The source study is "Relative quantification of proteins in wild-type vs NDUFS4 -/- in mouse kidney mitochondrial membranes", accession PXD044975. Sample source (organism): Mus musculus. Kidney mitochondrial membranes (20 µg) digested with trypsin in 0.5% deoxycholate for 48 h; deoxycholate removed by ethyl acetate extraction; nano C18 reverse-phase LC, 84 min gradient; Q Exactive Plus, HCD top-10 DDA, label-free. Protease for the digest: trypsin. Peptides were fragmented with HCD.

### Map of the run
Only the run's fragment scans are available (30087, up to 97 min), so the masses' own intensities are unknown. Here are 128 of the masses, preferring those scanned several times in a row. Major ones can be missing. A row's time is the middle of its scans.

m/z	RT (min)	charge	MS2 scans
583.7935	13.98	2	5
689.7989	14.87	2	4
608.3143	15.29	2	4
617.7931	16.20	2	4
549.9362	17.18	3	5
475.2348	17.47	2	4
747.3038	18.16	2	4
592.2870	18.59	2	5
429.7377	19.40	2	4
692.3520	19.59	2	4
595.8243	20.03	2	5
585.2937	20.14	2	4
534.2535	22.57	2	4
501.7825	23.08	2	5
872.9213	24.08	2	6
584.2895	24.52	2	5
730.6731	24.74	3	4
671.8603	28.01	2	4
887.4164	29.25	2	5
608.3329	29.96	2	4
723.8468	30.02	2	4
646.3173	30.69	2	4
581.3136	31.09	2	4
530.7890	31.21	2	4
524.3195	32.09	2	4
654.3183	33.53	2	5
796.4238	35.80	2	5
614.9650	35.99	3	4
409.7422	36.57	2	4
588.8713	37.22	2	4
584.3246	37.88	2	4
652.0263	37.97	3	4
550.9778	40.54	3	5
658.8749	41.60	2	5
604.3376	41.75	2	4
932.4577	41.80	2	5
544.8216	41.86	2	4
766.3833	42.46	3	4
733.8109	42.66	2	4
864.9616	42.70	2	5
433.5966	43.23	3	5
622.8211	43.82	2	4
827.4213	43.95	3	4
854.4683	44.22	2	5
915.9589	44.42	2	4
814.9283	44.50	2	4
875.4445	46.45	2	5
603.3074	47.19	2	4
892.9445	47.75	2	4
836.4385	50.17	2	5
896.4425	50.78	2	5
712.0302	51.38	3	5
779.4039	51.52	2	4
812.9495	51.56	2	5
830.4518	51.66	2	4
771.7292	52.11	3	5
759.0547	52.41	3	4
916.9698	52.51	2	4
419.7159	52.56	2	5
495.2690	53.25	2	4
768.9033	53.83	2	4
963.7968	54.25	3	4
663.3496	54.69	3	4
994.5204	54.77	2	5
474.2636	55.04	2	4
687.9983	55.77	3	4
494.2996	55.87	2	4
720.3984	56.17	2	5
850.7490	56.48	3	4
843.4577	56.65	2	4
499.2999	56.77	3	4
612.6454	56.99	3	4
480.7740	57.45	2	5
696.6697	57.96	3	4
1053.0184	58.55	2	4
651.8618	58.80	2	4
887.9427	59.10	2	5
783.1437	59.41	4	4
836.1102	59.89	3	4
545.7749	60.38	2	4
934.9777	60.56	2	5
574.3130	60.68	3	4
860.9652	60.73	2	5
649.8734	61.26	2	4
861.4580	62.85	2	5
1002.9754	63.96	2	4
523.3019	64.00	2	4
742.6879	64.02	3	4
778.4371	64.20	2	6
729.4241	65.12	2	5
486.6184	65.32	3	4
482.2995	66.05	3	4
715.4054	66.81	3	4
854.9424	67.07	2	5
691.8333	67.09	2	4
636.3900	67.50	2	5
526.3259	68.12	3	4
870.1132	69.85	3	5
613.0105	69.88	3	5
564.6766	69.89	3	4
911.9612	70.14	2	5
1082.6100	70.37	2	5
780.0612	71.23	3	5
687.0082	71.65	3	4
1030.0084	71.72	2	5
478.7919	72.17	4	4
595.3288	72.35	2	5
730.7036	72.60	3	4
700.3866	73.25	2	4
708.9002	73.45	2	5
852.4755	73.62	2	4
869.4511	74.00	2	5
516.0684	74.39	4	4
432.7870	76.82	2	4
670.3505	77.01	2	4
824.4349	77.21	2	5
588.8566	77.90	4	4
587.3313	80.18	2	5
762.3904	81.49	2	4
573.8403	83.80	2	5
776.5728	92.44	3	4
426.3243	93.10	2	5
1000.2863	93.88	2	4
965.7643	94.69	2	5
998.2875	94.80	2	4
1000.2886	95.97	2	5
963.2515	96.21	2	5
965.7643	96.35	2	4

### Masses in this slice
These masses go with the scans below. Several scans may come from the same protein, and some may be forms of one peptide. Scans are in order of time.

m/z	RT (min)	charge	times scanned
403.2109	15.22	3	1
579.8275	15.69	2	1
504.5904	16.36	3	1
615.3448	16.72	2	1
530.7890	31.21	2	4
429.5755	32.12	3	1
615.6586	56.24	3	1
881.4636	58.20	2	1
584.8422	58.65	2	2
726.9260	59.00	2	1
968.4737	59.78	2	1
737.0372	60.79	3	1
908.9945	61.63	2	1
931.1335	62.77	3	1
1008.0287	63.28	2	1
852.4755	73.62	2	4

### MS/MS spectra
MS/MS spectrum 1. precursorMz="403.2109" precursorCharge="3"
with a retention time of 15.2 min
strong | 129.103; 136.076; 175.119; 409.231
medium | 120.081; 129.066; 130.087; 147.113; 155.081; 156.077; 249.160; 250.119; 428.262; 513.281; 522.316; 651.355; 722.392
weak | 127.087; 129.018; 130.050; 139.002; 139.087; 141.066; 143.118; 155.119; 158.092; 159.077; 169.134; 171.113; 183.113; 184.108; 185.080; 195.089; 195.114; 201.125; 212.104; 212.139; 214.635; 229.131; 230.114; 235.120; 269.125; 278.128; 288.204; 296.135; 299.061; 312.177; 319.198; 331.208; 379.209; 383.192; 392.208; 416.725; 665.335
Identified fragments: {"y1 +R": 175.119, "y2 +H": 312.177, "y3 +P": 409.231, "y4 +L": 522.316, "y5 +E": 651.355, "y6 +A": 722.392, "b2 +GA": 129.066, "y1-17": 158.092, "y3-17": 392.208, "y7-18^2+": 416.725, "internal-AGT-18": 212.104, "internal-AGT": 230.114}
Candidates: {"GAAGTQAELPHR": 0.99}

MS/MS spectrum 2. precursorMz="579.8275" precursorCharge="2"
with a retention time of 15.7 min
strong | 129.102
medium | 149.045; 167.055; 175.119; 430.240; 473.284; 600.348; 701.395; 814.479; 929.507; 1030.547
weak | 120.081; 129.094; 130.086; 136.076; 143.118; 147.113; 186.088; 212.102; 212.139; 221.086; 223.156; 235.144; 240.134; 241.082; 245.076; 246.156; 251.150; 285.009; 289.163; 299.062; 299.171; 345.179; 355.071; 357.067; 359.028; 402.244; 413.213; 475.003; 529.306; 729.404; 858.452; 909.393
Identified fragments: {"y1 +R": 175.119, "y4 +PAS": 430.240, "y5 +V": 529.306, "y6 +A": 600.348, "y7 +T": 701.395, "y8 +L": 814.479, "y9 +D": 929.507, "y10 +T": 1030.547, "b3 +KTD": 345.179, "y4-17": 413.213, "b2-18": 212.139}
Candidates: {"KTDLTAVPASR": 0.99}

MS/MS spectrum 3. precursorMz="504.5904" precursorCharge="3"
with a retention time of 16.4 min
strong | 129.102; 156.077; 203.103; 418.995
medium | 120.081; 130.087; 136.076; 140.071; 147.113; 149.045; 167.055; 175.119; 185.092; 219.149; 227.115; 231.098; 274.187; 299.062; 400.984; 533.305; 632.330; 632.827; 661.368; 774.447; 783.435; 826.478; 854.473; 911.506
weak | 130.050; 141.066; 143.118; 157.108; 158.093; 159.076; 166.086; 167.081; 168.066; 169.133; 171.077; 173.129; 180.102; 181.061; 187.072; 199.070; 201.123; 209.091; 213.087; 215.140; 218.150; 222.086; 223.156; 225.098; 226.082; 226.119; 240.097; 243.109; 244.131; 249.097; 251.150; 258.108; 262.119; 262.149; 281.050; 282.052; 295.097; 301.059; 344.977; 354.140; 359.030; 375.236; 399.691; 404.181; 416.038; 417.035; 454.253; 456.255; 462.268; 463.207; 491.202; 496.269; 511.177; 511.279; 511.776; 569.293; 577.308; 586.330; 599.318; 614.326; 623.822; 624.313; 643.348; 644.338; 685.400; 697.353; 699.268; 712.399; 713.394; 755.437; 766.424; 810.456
Identified fragments: {"y1 +R": 175.119, "y2 +S": 262.149, "y3 +L": 375.236, "y4 +S": 462.268, "y5 +A": 533.305, "y6 +Q": 661.368, "y7 +L": 774.447, "y8 +H": 911.506, "y8^2+": 456.255, "y10^2+ +NQ": 577.308, "b2 +TE": 231.098, "y1-18": 157.108, "y1-17": 158.093, "y6-18": 643.348, "y6-17": 644.338, "y9-18^2+": 511.279, "y9-17^2+": 511.776, "y11-18^2+": 632.330, "y11-17^2+": 632.827, "b2-18": 213.087, "a2": 203.103}
Candidates: {"TEQNQHLQASLSR": 0.99}

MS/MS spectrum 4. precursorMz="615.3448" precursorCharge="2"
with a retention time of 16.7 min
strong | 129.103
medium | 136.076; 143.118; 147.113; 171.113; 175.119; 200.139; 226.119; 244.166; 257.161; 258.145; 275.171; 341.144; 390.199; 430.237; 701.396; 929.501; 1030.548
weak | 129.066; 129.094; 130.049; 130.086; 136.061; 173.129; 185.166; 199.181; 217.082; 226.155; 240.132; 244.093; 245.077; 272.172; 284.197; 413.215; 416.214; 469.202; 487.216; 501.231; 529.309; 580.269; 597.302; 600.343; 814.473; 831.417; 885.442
Relative to scan 2, this peptide measures about 71.03 Da heavier. The peaks in common include that scan's y1, y4, y5, y6, y8, y9 and y10. Moved by the same mass: that scan's b3 to 416.214 (b4 here).
Identified fragments: {"y1 +R": 175.119, "y4 +PAS": 430.237, "y5 +V": 529.309, "y6 +A": 600.343, "y8 +LT": 814.473, "y9 +D": 929.501, "y10 +T": 1030.548, "b2 +AK": 200.139, "b4 +TD": 416.214, "y4-17": 413.215}
Candidates: {"AKTDLTAVPASR": 0.99}

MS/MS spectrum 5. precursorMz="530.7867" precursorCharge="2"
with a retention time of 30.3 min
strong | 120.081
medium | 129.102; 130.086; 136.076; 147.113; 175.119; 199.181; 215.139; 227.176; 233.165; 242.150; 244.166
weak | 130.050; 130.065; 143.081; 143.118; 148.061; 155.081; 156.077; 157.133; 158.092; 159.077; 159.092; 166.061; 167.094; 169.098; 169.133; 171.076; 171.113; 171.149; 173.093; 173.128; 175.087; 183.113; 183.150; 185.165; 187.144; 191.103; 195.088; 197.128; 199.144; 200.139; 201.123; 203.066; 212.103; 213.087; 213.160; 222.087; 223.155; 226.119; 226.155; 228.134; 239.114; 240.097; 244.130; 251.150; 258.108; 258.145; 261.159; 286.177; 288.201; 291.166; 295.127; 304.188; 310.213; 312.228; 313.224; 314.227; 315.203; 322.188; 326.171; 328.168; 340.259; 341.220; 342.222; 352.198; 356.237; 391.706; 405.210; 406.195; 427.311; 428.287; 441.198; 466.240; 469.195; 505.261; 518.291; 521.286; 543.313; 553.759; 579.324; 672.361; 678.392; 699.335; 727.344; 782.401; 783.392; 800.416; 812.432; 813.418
Identified fragments: {"y1 +K": 147.113, "y2 +P": 244.166, "y3 +A": 315.203, "y4 +L": 428.287, "y5 +N(+0.98)": 543.313, "y6 +E": 672.361, "y7 +Q": 800.416, "b2 +FL": 261.159, "y1-18": 129.102, "y1-17": 130.086, "y2-18": 226.155, "y6-17^2+": 328.168, "y7-18": 782.401, "y7-17": 783.392, "y7-18^2+": 391.706, "a2": 233.165, "imm(F)": 120.081}
Candidates: {"FLQEN(+0.98)LAPK": 0.99}

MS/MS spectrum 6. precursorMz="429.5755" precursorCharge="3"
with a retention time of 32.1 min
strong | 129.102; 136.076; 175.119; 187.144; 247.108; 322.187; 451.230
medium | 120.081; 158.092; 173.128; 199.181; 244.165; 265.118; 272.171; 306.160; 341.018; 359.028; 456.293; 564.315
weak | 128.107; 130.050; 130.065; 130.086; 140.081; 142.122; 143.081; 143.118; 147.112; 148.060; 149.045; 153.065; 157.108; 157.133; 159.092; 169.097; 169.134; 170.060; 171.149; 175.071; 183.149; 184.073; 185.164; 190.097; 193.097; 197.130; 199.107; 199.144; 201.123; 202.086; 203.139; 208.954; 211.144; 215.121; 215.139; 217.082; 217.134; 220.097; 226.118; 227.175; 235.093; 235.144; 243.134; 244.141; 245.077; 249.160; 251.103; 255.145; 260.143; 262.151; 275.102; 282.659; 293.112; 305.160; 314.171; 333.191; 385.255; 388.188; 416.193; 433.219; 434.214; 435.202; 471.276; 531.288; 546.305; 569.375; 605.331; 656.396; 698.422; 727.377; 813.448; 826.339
Identified fragments: {"y1 +R": 175.119, "y2 +P": 272.171, "y3 +I": 385.255, "y4 +A": 456.293, "y5 +I": 569.375, "y6 +E": 698.422, "y7 +D": 813.448, "y8^2+ +K": 471.276, "b2 +TI": 215.139, "y1-18": 157.108, "y1-17": 158.092, "y2-17": 255.145, "b2-18": 197.130, "a2": 187.144}
Candidates: {"TIMKDEIAIPR": 0.99}

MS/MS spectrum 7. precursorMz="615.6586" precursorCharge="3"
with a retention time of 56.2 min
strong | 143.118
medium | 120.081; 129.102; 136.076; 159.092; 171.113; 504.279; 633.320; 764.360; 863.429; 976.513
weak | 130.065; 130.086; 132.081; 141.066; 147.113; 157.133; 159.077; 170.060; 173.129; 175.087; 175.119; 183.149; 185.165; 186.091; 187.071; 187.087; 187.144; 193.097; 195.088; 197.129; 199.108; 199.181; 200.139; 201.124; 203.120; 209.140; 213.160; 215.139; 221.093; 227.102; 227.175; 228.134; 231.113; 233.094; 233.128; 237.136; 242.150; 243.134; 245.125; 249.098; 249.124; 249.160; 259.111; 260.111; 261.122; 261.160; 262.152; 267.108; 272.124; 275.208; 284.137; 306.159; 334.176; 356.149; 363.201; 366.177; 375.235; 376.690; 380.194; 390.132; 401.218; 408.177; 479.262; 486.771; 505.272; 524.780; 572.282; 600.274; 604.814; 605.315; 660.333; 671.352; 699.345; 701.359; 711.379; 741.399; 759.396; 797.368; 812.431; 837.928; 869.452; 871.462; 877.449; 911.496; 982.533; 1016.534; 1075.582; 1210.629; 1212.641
Identified fragments: {"y1 +R": 175.119, "y2 +S": 262.152, "y3 +I": 375.235, "y6 +MEE": 764.360, "y7 +V": 863.429, "y8 +L": 976.513, "y9 +V": 1075.582, "y14^2+": 837.928, "b2 +GL": 171.113, "b3 +G": 228.134, "b5 +YL": 504.279, "b6 +E": 633.320, "b8 +HV": 869.452, "b9 +L": 982.533, "b11 +VM": 1212.641, "b12^2+ +E": 671.352, "y2-17": 245.125, "b7-18^2+": 376.690, "a2": 143.118, "a3": 200.139, "internal-IS-28": 173.129, "internal-VL-28": 185.165, "internal-GY-28": 193.097, "internal-IS": 201.124, "internal-HV-28": 209.140, "internal-VL": 213.160, "internal-LE-28": 215.139, "internal-GY": 221.093, "internal-HV": 237.136, "internal-LE": 243.134, "internal-EH-18": 249.098, "internal-EH": 267.108, "internal-LGY": 334.176, "internal-EHV": 366.177, "internal-LEH": 380.194, "internal-MEE": 390.132, "internal-LEHV": 479.262, "imm(Y)": 136.076}
Candidates: {"GLGYLEHVLVMEEISR": 0.99}

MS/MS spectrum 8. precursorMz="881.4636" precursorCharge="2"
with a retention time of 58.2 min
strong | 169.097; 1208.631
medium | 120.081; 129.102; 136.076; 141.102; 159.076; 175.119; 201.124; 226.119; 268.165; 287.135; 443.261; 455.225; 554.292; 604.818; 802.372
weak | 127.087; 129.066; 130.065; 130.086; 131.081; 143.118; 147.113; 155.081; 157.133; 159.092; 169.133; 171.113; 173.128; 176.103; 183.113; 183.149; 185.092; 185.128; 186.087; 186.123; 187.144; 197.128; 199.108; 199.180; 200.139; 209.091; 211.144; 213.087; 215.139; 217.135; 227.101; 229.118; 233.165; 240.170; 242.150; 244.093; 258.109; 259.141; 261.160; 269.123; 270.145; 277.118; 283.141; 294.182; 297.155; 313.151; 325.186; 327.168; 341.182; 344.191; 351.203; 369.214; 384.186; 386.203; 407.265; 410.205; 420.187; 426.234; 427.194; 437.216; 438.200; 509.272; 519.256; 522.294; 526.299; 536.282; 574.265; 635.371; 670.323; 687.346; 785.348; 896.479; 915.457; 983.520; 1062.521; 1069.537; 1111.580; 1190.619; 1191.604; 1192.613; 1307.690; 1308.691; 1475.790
Identified fragments: {"y1 +K": 147.113, "y2 +F": 294.182, "y3 +L": 407.265, "y4 +D": 522.294, "y5 +L": 635.371, "y7 +NF": 896.479, "y8 +S": 983.520, "y9 +Q": 1111.580, "y10 +P": 1208.631, "y10^2+": 604.818, "y11 +V": 1307.690, "y13 +PA": 1475.790, "b2 +TG": 159.076, "b3 +Q": 287.135, "b4 +P": 384.186, "b5 +A": 455.225, "b6 +V": 554.292, "y1-18": 129.102, "y1-17": 130.086, "y10-18": 1190.619, "y10-17": 1191.604, "b3-18": 269.123, "b5-18": 437.216, "b5-17": 438.200, "b6-18": 536.282, "a2": 131.081, "a3": 259.141, "a6": 526.299, "internal-PAV": 268.165, "internal-GQP": 283.141, "internal-QPA": 297.155, "internal-PQS": 313.151, "internal-VPQ": 325.186, "internal-PQSN": 427.194, "internal-PQSNF": 574.265, "internal-PQSNFL": 687.346, "imm(F)": 120.081, "y10-17 iso1": 1192.613, "y11 iso1": 1308.691}
Candidates: {"TGQPAVPQSNFLDLFK": 0.99}

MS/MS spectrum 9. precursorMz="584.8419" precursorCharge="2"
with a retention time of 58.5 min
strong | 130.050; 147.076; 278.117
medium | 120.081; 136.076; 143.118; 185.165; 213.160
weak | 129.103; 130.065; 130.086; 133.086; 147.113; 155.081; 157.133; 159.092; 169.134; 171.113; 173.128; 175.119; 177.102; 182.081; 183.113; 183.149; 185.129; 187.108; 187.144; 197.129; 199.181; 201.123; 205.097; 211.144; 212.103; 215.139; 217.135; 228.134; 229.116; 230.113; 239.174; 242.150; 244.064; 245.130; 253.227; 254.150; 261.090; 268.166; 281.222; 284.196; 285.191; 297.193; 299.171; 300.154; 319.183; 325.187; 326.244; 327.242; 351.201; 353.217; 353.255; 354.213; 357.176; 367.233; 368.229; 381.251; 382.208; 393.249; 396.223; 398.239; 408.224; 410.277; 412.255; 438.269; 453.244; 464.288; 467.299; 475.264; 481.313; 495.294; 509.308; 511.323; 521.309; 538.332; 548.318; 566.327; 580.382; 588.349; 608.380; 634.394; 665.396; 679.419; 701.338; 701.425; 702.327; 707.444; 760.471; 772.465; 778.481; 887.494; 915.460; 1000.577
Identified fragments: {"y1 +Q": 147.076, "y2 +M": 278.117, "b2 +LV": 213.160, "b3 +L": 326.244, "b6 +AGG": 511.323, "b7 +P": 608.380, "b9 +LG": 778.481, "y1-17": 130.050, "y2-17": 261.090, "b9-18": 760.471, "a2": 185.165, "a7": 580.382, "internal-LG-28": 143.118, "internal-GP": 155.081, "internal-LA-28": 157.133, "internal-LG": 171.113, "internal-PL-28": 183.149, "internal-LA": 185.129, "internal-PL": 211.144, "internal-GGP": 212.103, "internal-IM-28": 217.135, "internal-LAG": 242.150, "internal-IM": 245.130, "internal-GPL": 268.166, "internal-VLA": 284.196, "internal-LAGG": 299.171, "internal-GGPL": 325.187, "internal-PLGI": 381.251}
Candidates: {"LVLAGGPLGIMQ": 0.99}

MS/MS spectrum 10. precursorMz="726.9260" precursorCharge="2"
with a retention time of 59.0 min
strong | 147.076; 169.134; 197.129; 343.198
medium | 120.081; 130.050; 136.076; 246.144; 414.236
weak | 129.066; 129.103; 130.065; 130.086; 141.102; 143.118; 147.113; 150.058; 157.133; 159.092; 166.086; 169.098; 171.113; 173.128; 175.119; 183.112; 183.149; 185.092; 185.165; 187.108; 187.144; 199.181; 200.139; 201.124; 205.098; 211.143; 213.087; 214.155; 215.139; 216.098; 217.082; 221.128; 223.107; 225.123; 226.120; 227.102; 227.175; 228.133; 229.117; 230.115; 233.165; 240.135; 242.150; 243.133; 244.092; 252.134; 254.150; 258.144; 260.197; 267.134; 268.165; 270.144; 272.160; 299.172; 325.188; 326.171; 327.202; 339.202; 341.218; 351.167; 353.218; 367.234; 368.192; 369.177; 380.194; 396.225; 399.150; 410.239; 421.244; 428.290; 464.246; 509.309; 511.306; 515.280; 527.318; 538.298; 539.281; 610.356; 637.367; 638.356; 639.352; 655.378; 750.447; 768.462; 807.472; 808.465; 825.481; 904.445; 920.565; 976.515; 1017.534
Identified fragments: {"y1 +Q": 147.076, "y2 +V": 246.144, "y3 +P": 343.198, "y4 +A": 414.236, "y5 +T": 515.280, "b2 +QL": 242.150, "b3 +G": 299.172, "b7": 655.378, "b8 +L": 768.462, "b9 +G": 825.481, "y1-18": 129.066, "y1-17": 130.050, "y2-18": 228.133, "y2-17": 229.117, "y3-18": 325.188, "y3-17": 326.171, "y4-18": 396.225, "y6-18": 610.356, "b2-17": 225.123, "b4-18": 368.192, "b4-17": 369.177, "b6-18": 538.298, "b6-17": 539.281, "b7-18": 637.367, "b7-17": 638.356, "b8-18": 750.447, "b9-18": 807.472, "b10-18": 920.565, "a2": 214.155, "internal-AP-28": 141.102, "internal-LG-28": 143.118, "internal-AP": 169.098, "internal-PV-28": 169.134, "internal-LG": 171.113, "internal-SL-28": 173.128, "internal-SL-18": 183.112, "internal-IT-28": 187.144, "internal-PV": 197.129, "internal-SL": 201.124, "internal-IT": 215.139, "internal-LGS-18": 240.135, "internal-TAP-18": 252.134, "internal-GIT-18": 254.150, "internal-LGS": 258.144, "internal-APV": 268.165, "internal-TAP": 270.144, "internal-GIT": 272.160, "internal-GVLG": 327.202}
Candidates: {"QLGSLGVLGITAPVQ": 0.99}

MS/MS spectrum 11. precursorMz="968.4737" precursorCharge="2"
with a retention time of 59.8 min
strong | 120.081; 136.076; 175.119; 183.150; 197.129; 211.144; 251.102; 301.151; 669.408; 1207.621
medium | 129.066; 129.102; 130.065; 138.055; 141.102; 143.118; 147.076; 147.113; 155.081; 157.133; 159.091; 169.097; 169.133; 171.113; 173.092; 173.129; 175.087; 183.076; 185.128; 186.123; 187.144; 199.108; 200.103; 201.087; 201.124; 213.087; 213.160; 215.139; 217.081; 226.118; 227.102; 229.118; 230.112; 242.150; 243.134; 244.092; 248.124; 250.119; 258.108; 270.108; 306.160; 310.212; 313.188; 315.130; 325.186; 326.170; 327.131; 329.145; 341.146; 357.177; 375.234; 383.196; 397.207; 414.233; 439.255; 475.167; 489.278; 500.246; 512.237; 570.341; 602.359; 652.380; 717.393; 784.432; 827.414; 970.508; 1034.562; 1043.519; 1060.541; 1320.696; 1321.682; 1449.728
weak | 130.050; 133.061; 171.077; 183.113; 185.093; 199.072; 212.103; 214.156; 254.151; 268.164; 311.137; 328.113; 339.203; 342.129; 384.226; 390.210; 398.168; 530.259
Identified fragments: {"y1 +N": 133.061, "y3 +PA": 301.151, "y4 +L": 414.233, "y5 +R": 570.341, "y6 +V": 669.408, "y7 +D": 784.432, "y9 +FE": 1060.541, "y10 +F": 1207.621, "y11 +L": 1320.696, "y12 +E": 1449.728, "b2 +AQ": 200.103, "b3 +D": 315.130, "y4-17": 397.207, "y6-17": 652.380, "y9-17": 1043.519, "b2-17": 183.076, "b4-18": 398.168, "internal-EDVR": 500.246, "imm(F)": 120.081}
Candidates: {"AQDTAELFFEDVRLPAN": 0.98}

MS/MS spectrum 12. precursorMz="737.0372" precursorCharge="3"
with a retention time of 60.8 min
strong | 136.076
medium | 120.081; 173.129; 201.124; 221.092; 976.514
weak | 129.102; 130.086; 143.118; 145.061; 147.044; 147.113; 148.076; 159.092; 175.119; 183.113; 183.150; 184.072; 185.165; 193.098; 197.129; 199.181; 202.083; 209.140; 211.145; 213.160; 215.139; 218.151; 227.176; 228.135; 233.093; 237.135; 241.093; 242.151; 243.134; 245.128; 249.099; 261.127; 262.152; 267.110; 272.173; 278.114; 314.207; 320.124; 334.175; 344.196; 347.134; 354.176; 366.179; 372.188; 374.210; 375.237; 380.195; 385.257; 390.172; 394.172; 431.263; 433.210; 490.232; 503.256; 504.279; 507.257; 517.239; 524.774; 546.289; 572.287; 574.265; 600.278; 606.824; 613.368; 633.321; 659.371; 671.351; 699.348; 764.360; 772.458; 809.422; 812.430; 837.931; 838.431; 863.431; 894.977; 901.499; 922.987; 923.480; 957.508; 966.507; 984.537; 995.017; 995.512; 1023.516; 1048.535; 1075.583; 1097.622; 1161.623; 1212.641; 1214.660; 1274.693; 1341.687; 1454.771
Relative to scan 7, the neutral mass is about 364.14 Da heavier. Recurring here: scan 7's y1, y2, y3, y6, y7, y8, y9 and y14^2+.
Identified fragments: {"y1 +R": 175.119, "y2 +S": 262.152, "y3 +I": 375.237, "y4 +E": 504.279, "y5 +E": 633.321, "y6 +M": 764.360, "y7 +V": 863.431, "y8 +L": 976.514, "y9 +V": 1075.583, "y10 +H": 1212.641, "y10^2+": 606.824, "y11 +E": 1341.687, "y11^2+": 671.351, "y12 +L": 1454.771, "y13^2+ +Y": 809.422, "y14^2+ +G": 837.931, "y16^2+ +GL": 922.987, "y17^2+ +S": 966.507, "y18^2+ +G": 995.017, "y19^2+ +G": 1023.516, "b2 +YG": 221.092, "b3 +G": 278.114, "y2-17": 245.128, "b4-18": 347.134, "b6-18": 517.239, "b7-18": 574.265, "a2": 193.098, "internal-GS": 145.061, "internal-IS-28": 173.129, "internal-IS-18": 183.113, "internal-GGS-18": 184.072, "internal-VL-28": 185.165, "internal-IS": 201.124, "internal-GGS": 202.083, "internal-HV-28": 209.140, "internal-VL": 213.160, "internal-LE-28": 215.139, "internal-GLG": 228.135, "internal-HV": 237.135, "internal-LE": 243.134, "internal-EH-18": 249.099, "internal-EH": 267.110, "internal-LGY": 334.175, "internal-EHV": 366.179, "internal-LEH": 380.195, "imm(Y)": 136.076, "y14^2+ iso1": 838.431, "y16^2+ iso1": 923.480, "y18^2+ iso1": 995.512}
Candidates: {"YGGSGLGYLEHVLVMEEISR": 0.99}

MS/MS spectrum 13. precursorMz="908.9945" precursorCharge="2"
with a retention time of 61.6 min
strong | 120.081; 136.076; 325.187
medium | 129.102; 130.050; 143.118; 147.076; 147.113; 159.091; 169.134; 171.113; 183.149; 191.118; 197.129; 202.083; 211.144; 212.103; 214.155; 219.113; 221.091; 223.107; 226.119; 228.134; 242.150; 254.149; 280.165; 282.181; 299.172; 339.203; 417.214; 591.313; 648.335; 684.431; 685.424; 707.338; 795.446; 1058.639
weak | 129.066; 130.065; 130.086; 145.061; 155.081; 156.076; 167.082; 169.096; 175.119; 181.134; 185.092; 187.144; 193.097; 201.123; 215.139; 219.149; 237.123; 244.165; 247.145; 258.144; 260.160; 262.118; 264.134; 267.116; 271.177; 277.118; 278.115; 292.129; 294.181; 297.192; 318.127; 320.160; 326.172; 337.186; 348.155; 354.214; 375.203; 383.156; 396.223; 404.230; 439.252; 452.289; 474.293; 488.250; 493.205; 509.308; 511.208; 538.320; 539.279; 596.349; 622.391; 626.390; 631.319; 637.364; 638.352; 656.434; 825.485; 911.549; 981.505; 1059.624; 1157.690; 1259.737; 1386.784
Against scan 10, this peptide measures about 364.14 Da heavier. Shared peaks include scan 10's b2, b3 and b9. Shifted by that mass: that scan's y1 to 511.208 (y5 here), y3 to 707.338 (y7 here).
Identified fragments: {"y4": 383.156, "y5 +Q": 511.208, "y7 +PV": 707.338, "b2 +QL": 242.150, "b3 +G": 299.172, "b9": 825.485, "y2-18": 145.061, "y3-18": 202.083, "y5-18": 493.205, "b6-17": 539.279, "b7-18": 637.364, "b7-17": 638.352, "a2": 214.155, "a3": 271.177, "imm(Y)": 136.076}
Candidates: {"QLGSLGVLGITAPVQYGGS": 0.65}

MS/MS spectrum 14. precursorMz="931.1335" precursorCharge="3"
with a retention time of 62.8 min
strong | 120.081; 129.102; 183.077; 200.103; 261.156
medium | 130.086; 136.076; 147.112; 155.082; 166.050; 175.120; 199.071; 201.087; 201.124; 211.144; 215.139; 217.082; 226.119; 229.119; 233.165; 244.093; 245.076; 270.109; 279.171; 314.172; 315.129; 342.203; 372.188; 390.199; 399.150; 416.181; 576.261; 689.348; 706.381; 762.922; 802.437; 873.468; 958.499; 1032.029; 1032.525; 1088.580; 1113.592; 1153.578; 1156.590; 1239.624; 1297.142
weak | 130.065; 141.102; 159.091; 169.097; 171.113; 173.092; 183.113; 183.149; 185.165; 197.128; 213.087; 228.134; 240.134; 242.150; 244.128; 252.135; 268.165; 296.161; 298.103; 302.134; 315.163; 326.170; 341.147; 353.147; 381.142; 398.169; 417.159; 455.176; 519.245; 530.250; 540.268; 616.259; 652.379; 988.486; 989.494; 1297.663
Compared with scan 11, this peptide measures about 855.45 Da heavier. The peaks in common include that scan's b2 and b3. Shifted by that mass: that scan's y1 to 988.486 (y9 here), y3 to 1156.590 (y11 here).
Identified fragments: {"y1 +K": 147.112, "y2 +N": 261.156, "y3 +E": 390.199, "y4 +E": 519.245, "y5 +G": 576.261, "y6 +L": 689.348, "y7 +L": 802.437, "y8 +A": 873.468, "y9 +N(+0.98)": 988.486, "y11 +PA": 1156.590, "y14^2+ +VRL": 762.922, "y17^2+ +FED": 958.499, "y18^2+ +F": 1032.029, "y19^2+ +L": 1088.580, "b2 +AQ": 200.103, "b3 +D": 315.129, "b4 +T": 416.181, "b6 +AE": 616.259, "y1-18": 129.102, "y1-17": 130.086, "y2-17": 244.128, "y3-18": 372.188, "b2-17": 183.077, "b3-17": 298.103, "b4-18": 398.169, "b4-17": 399.150, "internal-PA-28": 141.102, "internal-TA-18": 155.082, "internal-PA": 169.097, "internal-LG": 171.113, "internal-TA": 173.092, "internal-LP-28": 183.149, "internal-DT-18": 199.071, "internal-AE": 201.087, "internal-LP": 211.144, "internal-DT": 217.082, "internal-QD": 244.093, "internal-ED": 245.076, "internal-AEL-18": 296.161, "internal-TAE": 302.134, "internal-AEL": 314.172, "imm(F)": 120.081, "y9 iso1": 989.494, "y18^2+ iso1": 1032.525}
Candidates: {"AQDTAELFFEDVRLPAN(+0.98)ALLGEENK": 0.99}

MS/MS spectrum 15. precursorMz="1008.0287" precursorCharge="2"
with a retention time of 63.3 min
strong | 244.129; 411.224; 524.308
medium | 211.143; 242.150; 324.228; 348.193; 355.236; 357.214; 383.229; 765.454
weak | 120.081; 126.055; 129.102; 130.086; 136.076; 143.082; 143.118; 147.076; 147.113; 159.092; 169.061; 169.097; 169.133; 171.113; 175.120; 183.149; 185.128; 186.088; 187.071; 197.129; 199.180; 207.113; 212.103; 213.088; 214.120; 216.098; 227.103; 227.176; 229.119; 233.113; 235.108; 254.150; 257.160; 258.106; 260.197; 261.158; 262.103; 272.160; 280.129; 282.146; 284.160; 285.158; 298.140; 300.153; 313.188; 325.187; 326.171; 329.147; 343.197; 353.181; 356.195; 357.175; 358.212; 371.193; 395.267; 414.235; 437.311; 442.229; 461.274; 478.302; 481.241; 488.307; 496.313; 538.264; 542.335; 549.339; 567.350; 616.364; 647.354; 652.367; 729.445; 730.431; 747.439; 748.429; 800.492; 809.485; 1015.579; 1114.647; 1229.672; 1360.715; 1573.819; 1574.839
Identified fragments: {"y1 +K": 147.113, "y2 +L": 260.197, "y4 +EV": 488.307, "y5 +Q": 616.364, "y6 +L": 729.445, "y7 +A": 800.492, "y9 +NT": 1015.579, "y10 +V": 1114.647, "y11 +D": 1229.672, "y12 +M": 1360.715, "y15 +GGV": 1573.819, "b2 +EG": 187.071, "b3 +I": 300.153, "b4 +A": 371.193, "b5 +A": 442.229, "y1-18": 129.102, "y1-17": 130.086, "b2-18": 169.061, "b3-18": 282.146, "b4-18": 353.181, "b6-18": 481.241, "b7-18": 538.264, "a3": 272.160, "a4": 343.197, "a5": 414.235}
Candidates: {"EGIAAGGVMDVNTALQEVLK": 0.99}

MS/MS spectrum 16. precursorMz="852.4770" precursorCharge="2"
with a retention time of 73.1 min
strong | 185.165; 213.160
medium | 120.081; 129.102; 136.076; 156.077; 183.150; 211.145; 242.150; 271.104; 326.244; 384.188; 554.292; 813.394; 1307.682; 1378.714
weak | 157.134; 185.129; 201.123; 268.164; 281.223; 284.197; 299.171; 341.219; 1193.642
Relative to scan 9, the neutral mass is about 535.27 Da heavier. Recurring here: that scan's b2 and b3. Shifted by that mass: scan 9's y2 to 813.394 (y7 here).
Identified fragments: {"y1 +H": 156.077, "y2 +D": 271.104, "y3 +L": 384.188, "y5 +AV": 554.292, "y7 +MQ": 813.394, "y11": 1193.642, "y13 +GG": 1307.682, "y14 +A": 1378.714, "b2 +LV": 213.160, "b3 +L": 326.244, "a2": 185.165, "internal-LA-28": 157.134, "internal-PL-28": 183.150, "internal-LA": 185.129, "internal-PL": 211.145, "internal-LAG": 242.150, "internal-GPL": 268.164, "internal-VLA": 284.197, "internal-QAV": 299.171, "internal-VLAG": 341.219}
Candidates: {"LVLAGGPLGIMQAVLDH": 0.99}

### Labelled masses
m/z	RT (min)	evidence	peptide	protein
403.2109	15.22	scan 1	GAAGTQAELPHR	Lman1
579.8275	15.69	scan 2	KTDLTAVPASR	Ivd
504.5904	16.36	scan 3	TEQNQHLQASLSR	Prodh2
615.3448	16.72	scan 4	AKTDLTAVPASR	Ivd
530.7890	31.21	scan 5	FLQEN(+0.98)LAPK	Ivd
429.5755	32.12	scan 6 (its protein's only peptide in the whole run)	TIMKDEIAIPR	Slc22a26 (rests on one peptide)
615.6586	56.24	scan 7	GLGYLEHVLVMEEISR	Ivd
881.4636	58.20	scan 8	TGQPAVPQSNFLDLFK	Dab2
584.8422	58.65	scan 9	LVLAGGPLGIMQ	Ivd
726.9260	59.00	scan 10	QLGSLGVLGITAPVQ	Ivd
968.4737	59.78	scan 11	AQDTAELFFEDVRLPAN	Acadl
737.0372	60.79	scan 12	YGGSGLGYLEHVLVMEEISR	Ivd
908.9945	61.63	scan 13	QLGSLGVLGITAPVQYGGS (uncertain)	Ivd, if the peptide is right
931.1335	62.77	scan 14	AQDTAELFFEDVRLPAN(+0.98)ALLGEENK	Acadl
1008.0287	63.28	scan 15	EGIAAGGVMDVNTALQEVLK	Rps12
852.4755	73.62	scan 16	LVLAGGPLGIMQAVLDH	Ivd

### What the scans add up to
- Scans 2, 4, 5, 7, 9, 10, 12 and 16: 8 peptides of Isovaleryl-CoA dehydrogenase, mitochondrial (Ivd, Q9JHI5). These scans cover residues 57-65, 84-118, 210-221 and 286-302 of its 424 residues. Scan 13 may belong here too.
- Scans 11 and 14: 2 peptides of Long-chain specific acyl-CoA dehydrogenase, mitochondrial (Acadl, P51174). These scans cover residues 255-279 of its 430 residues.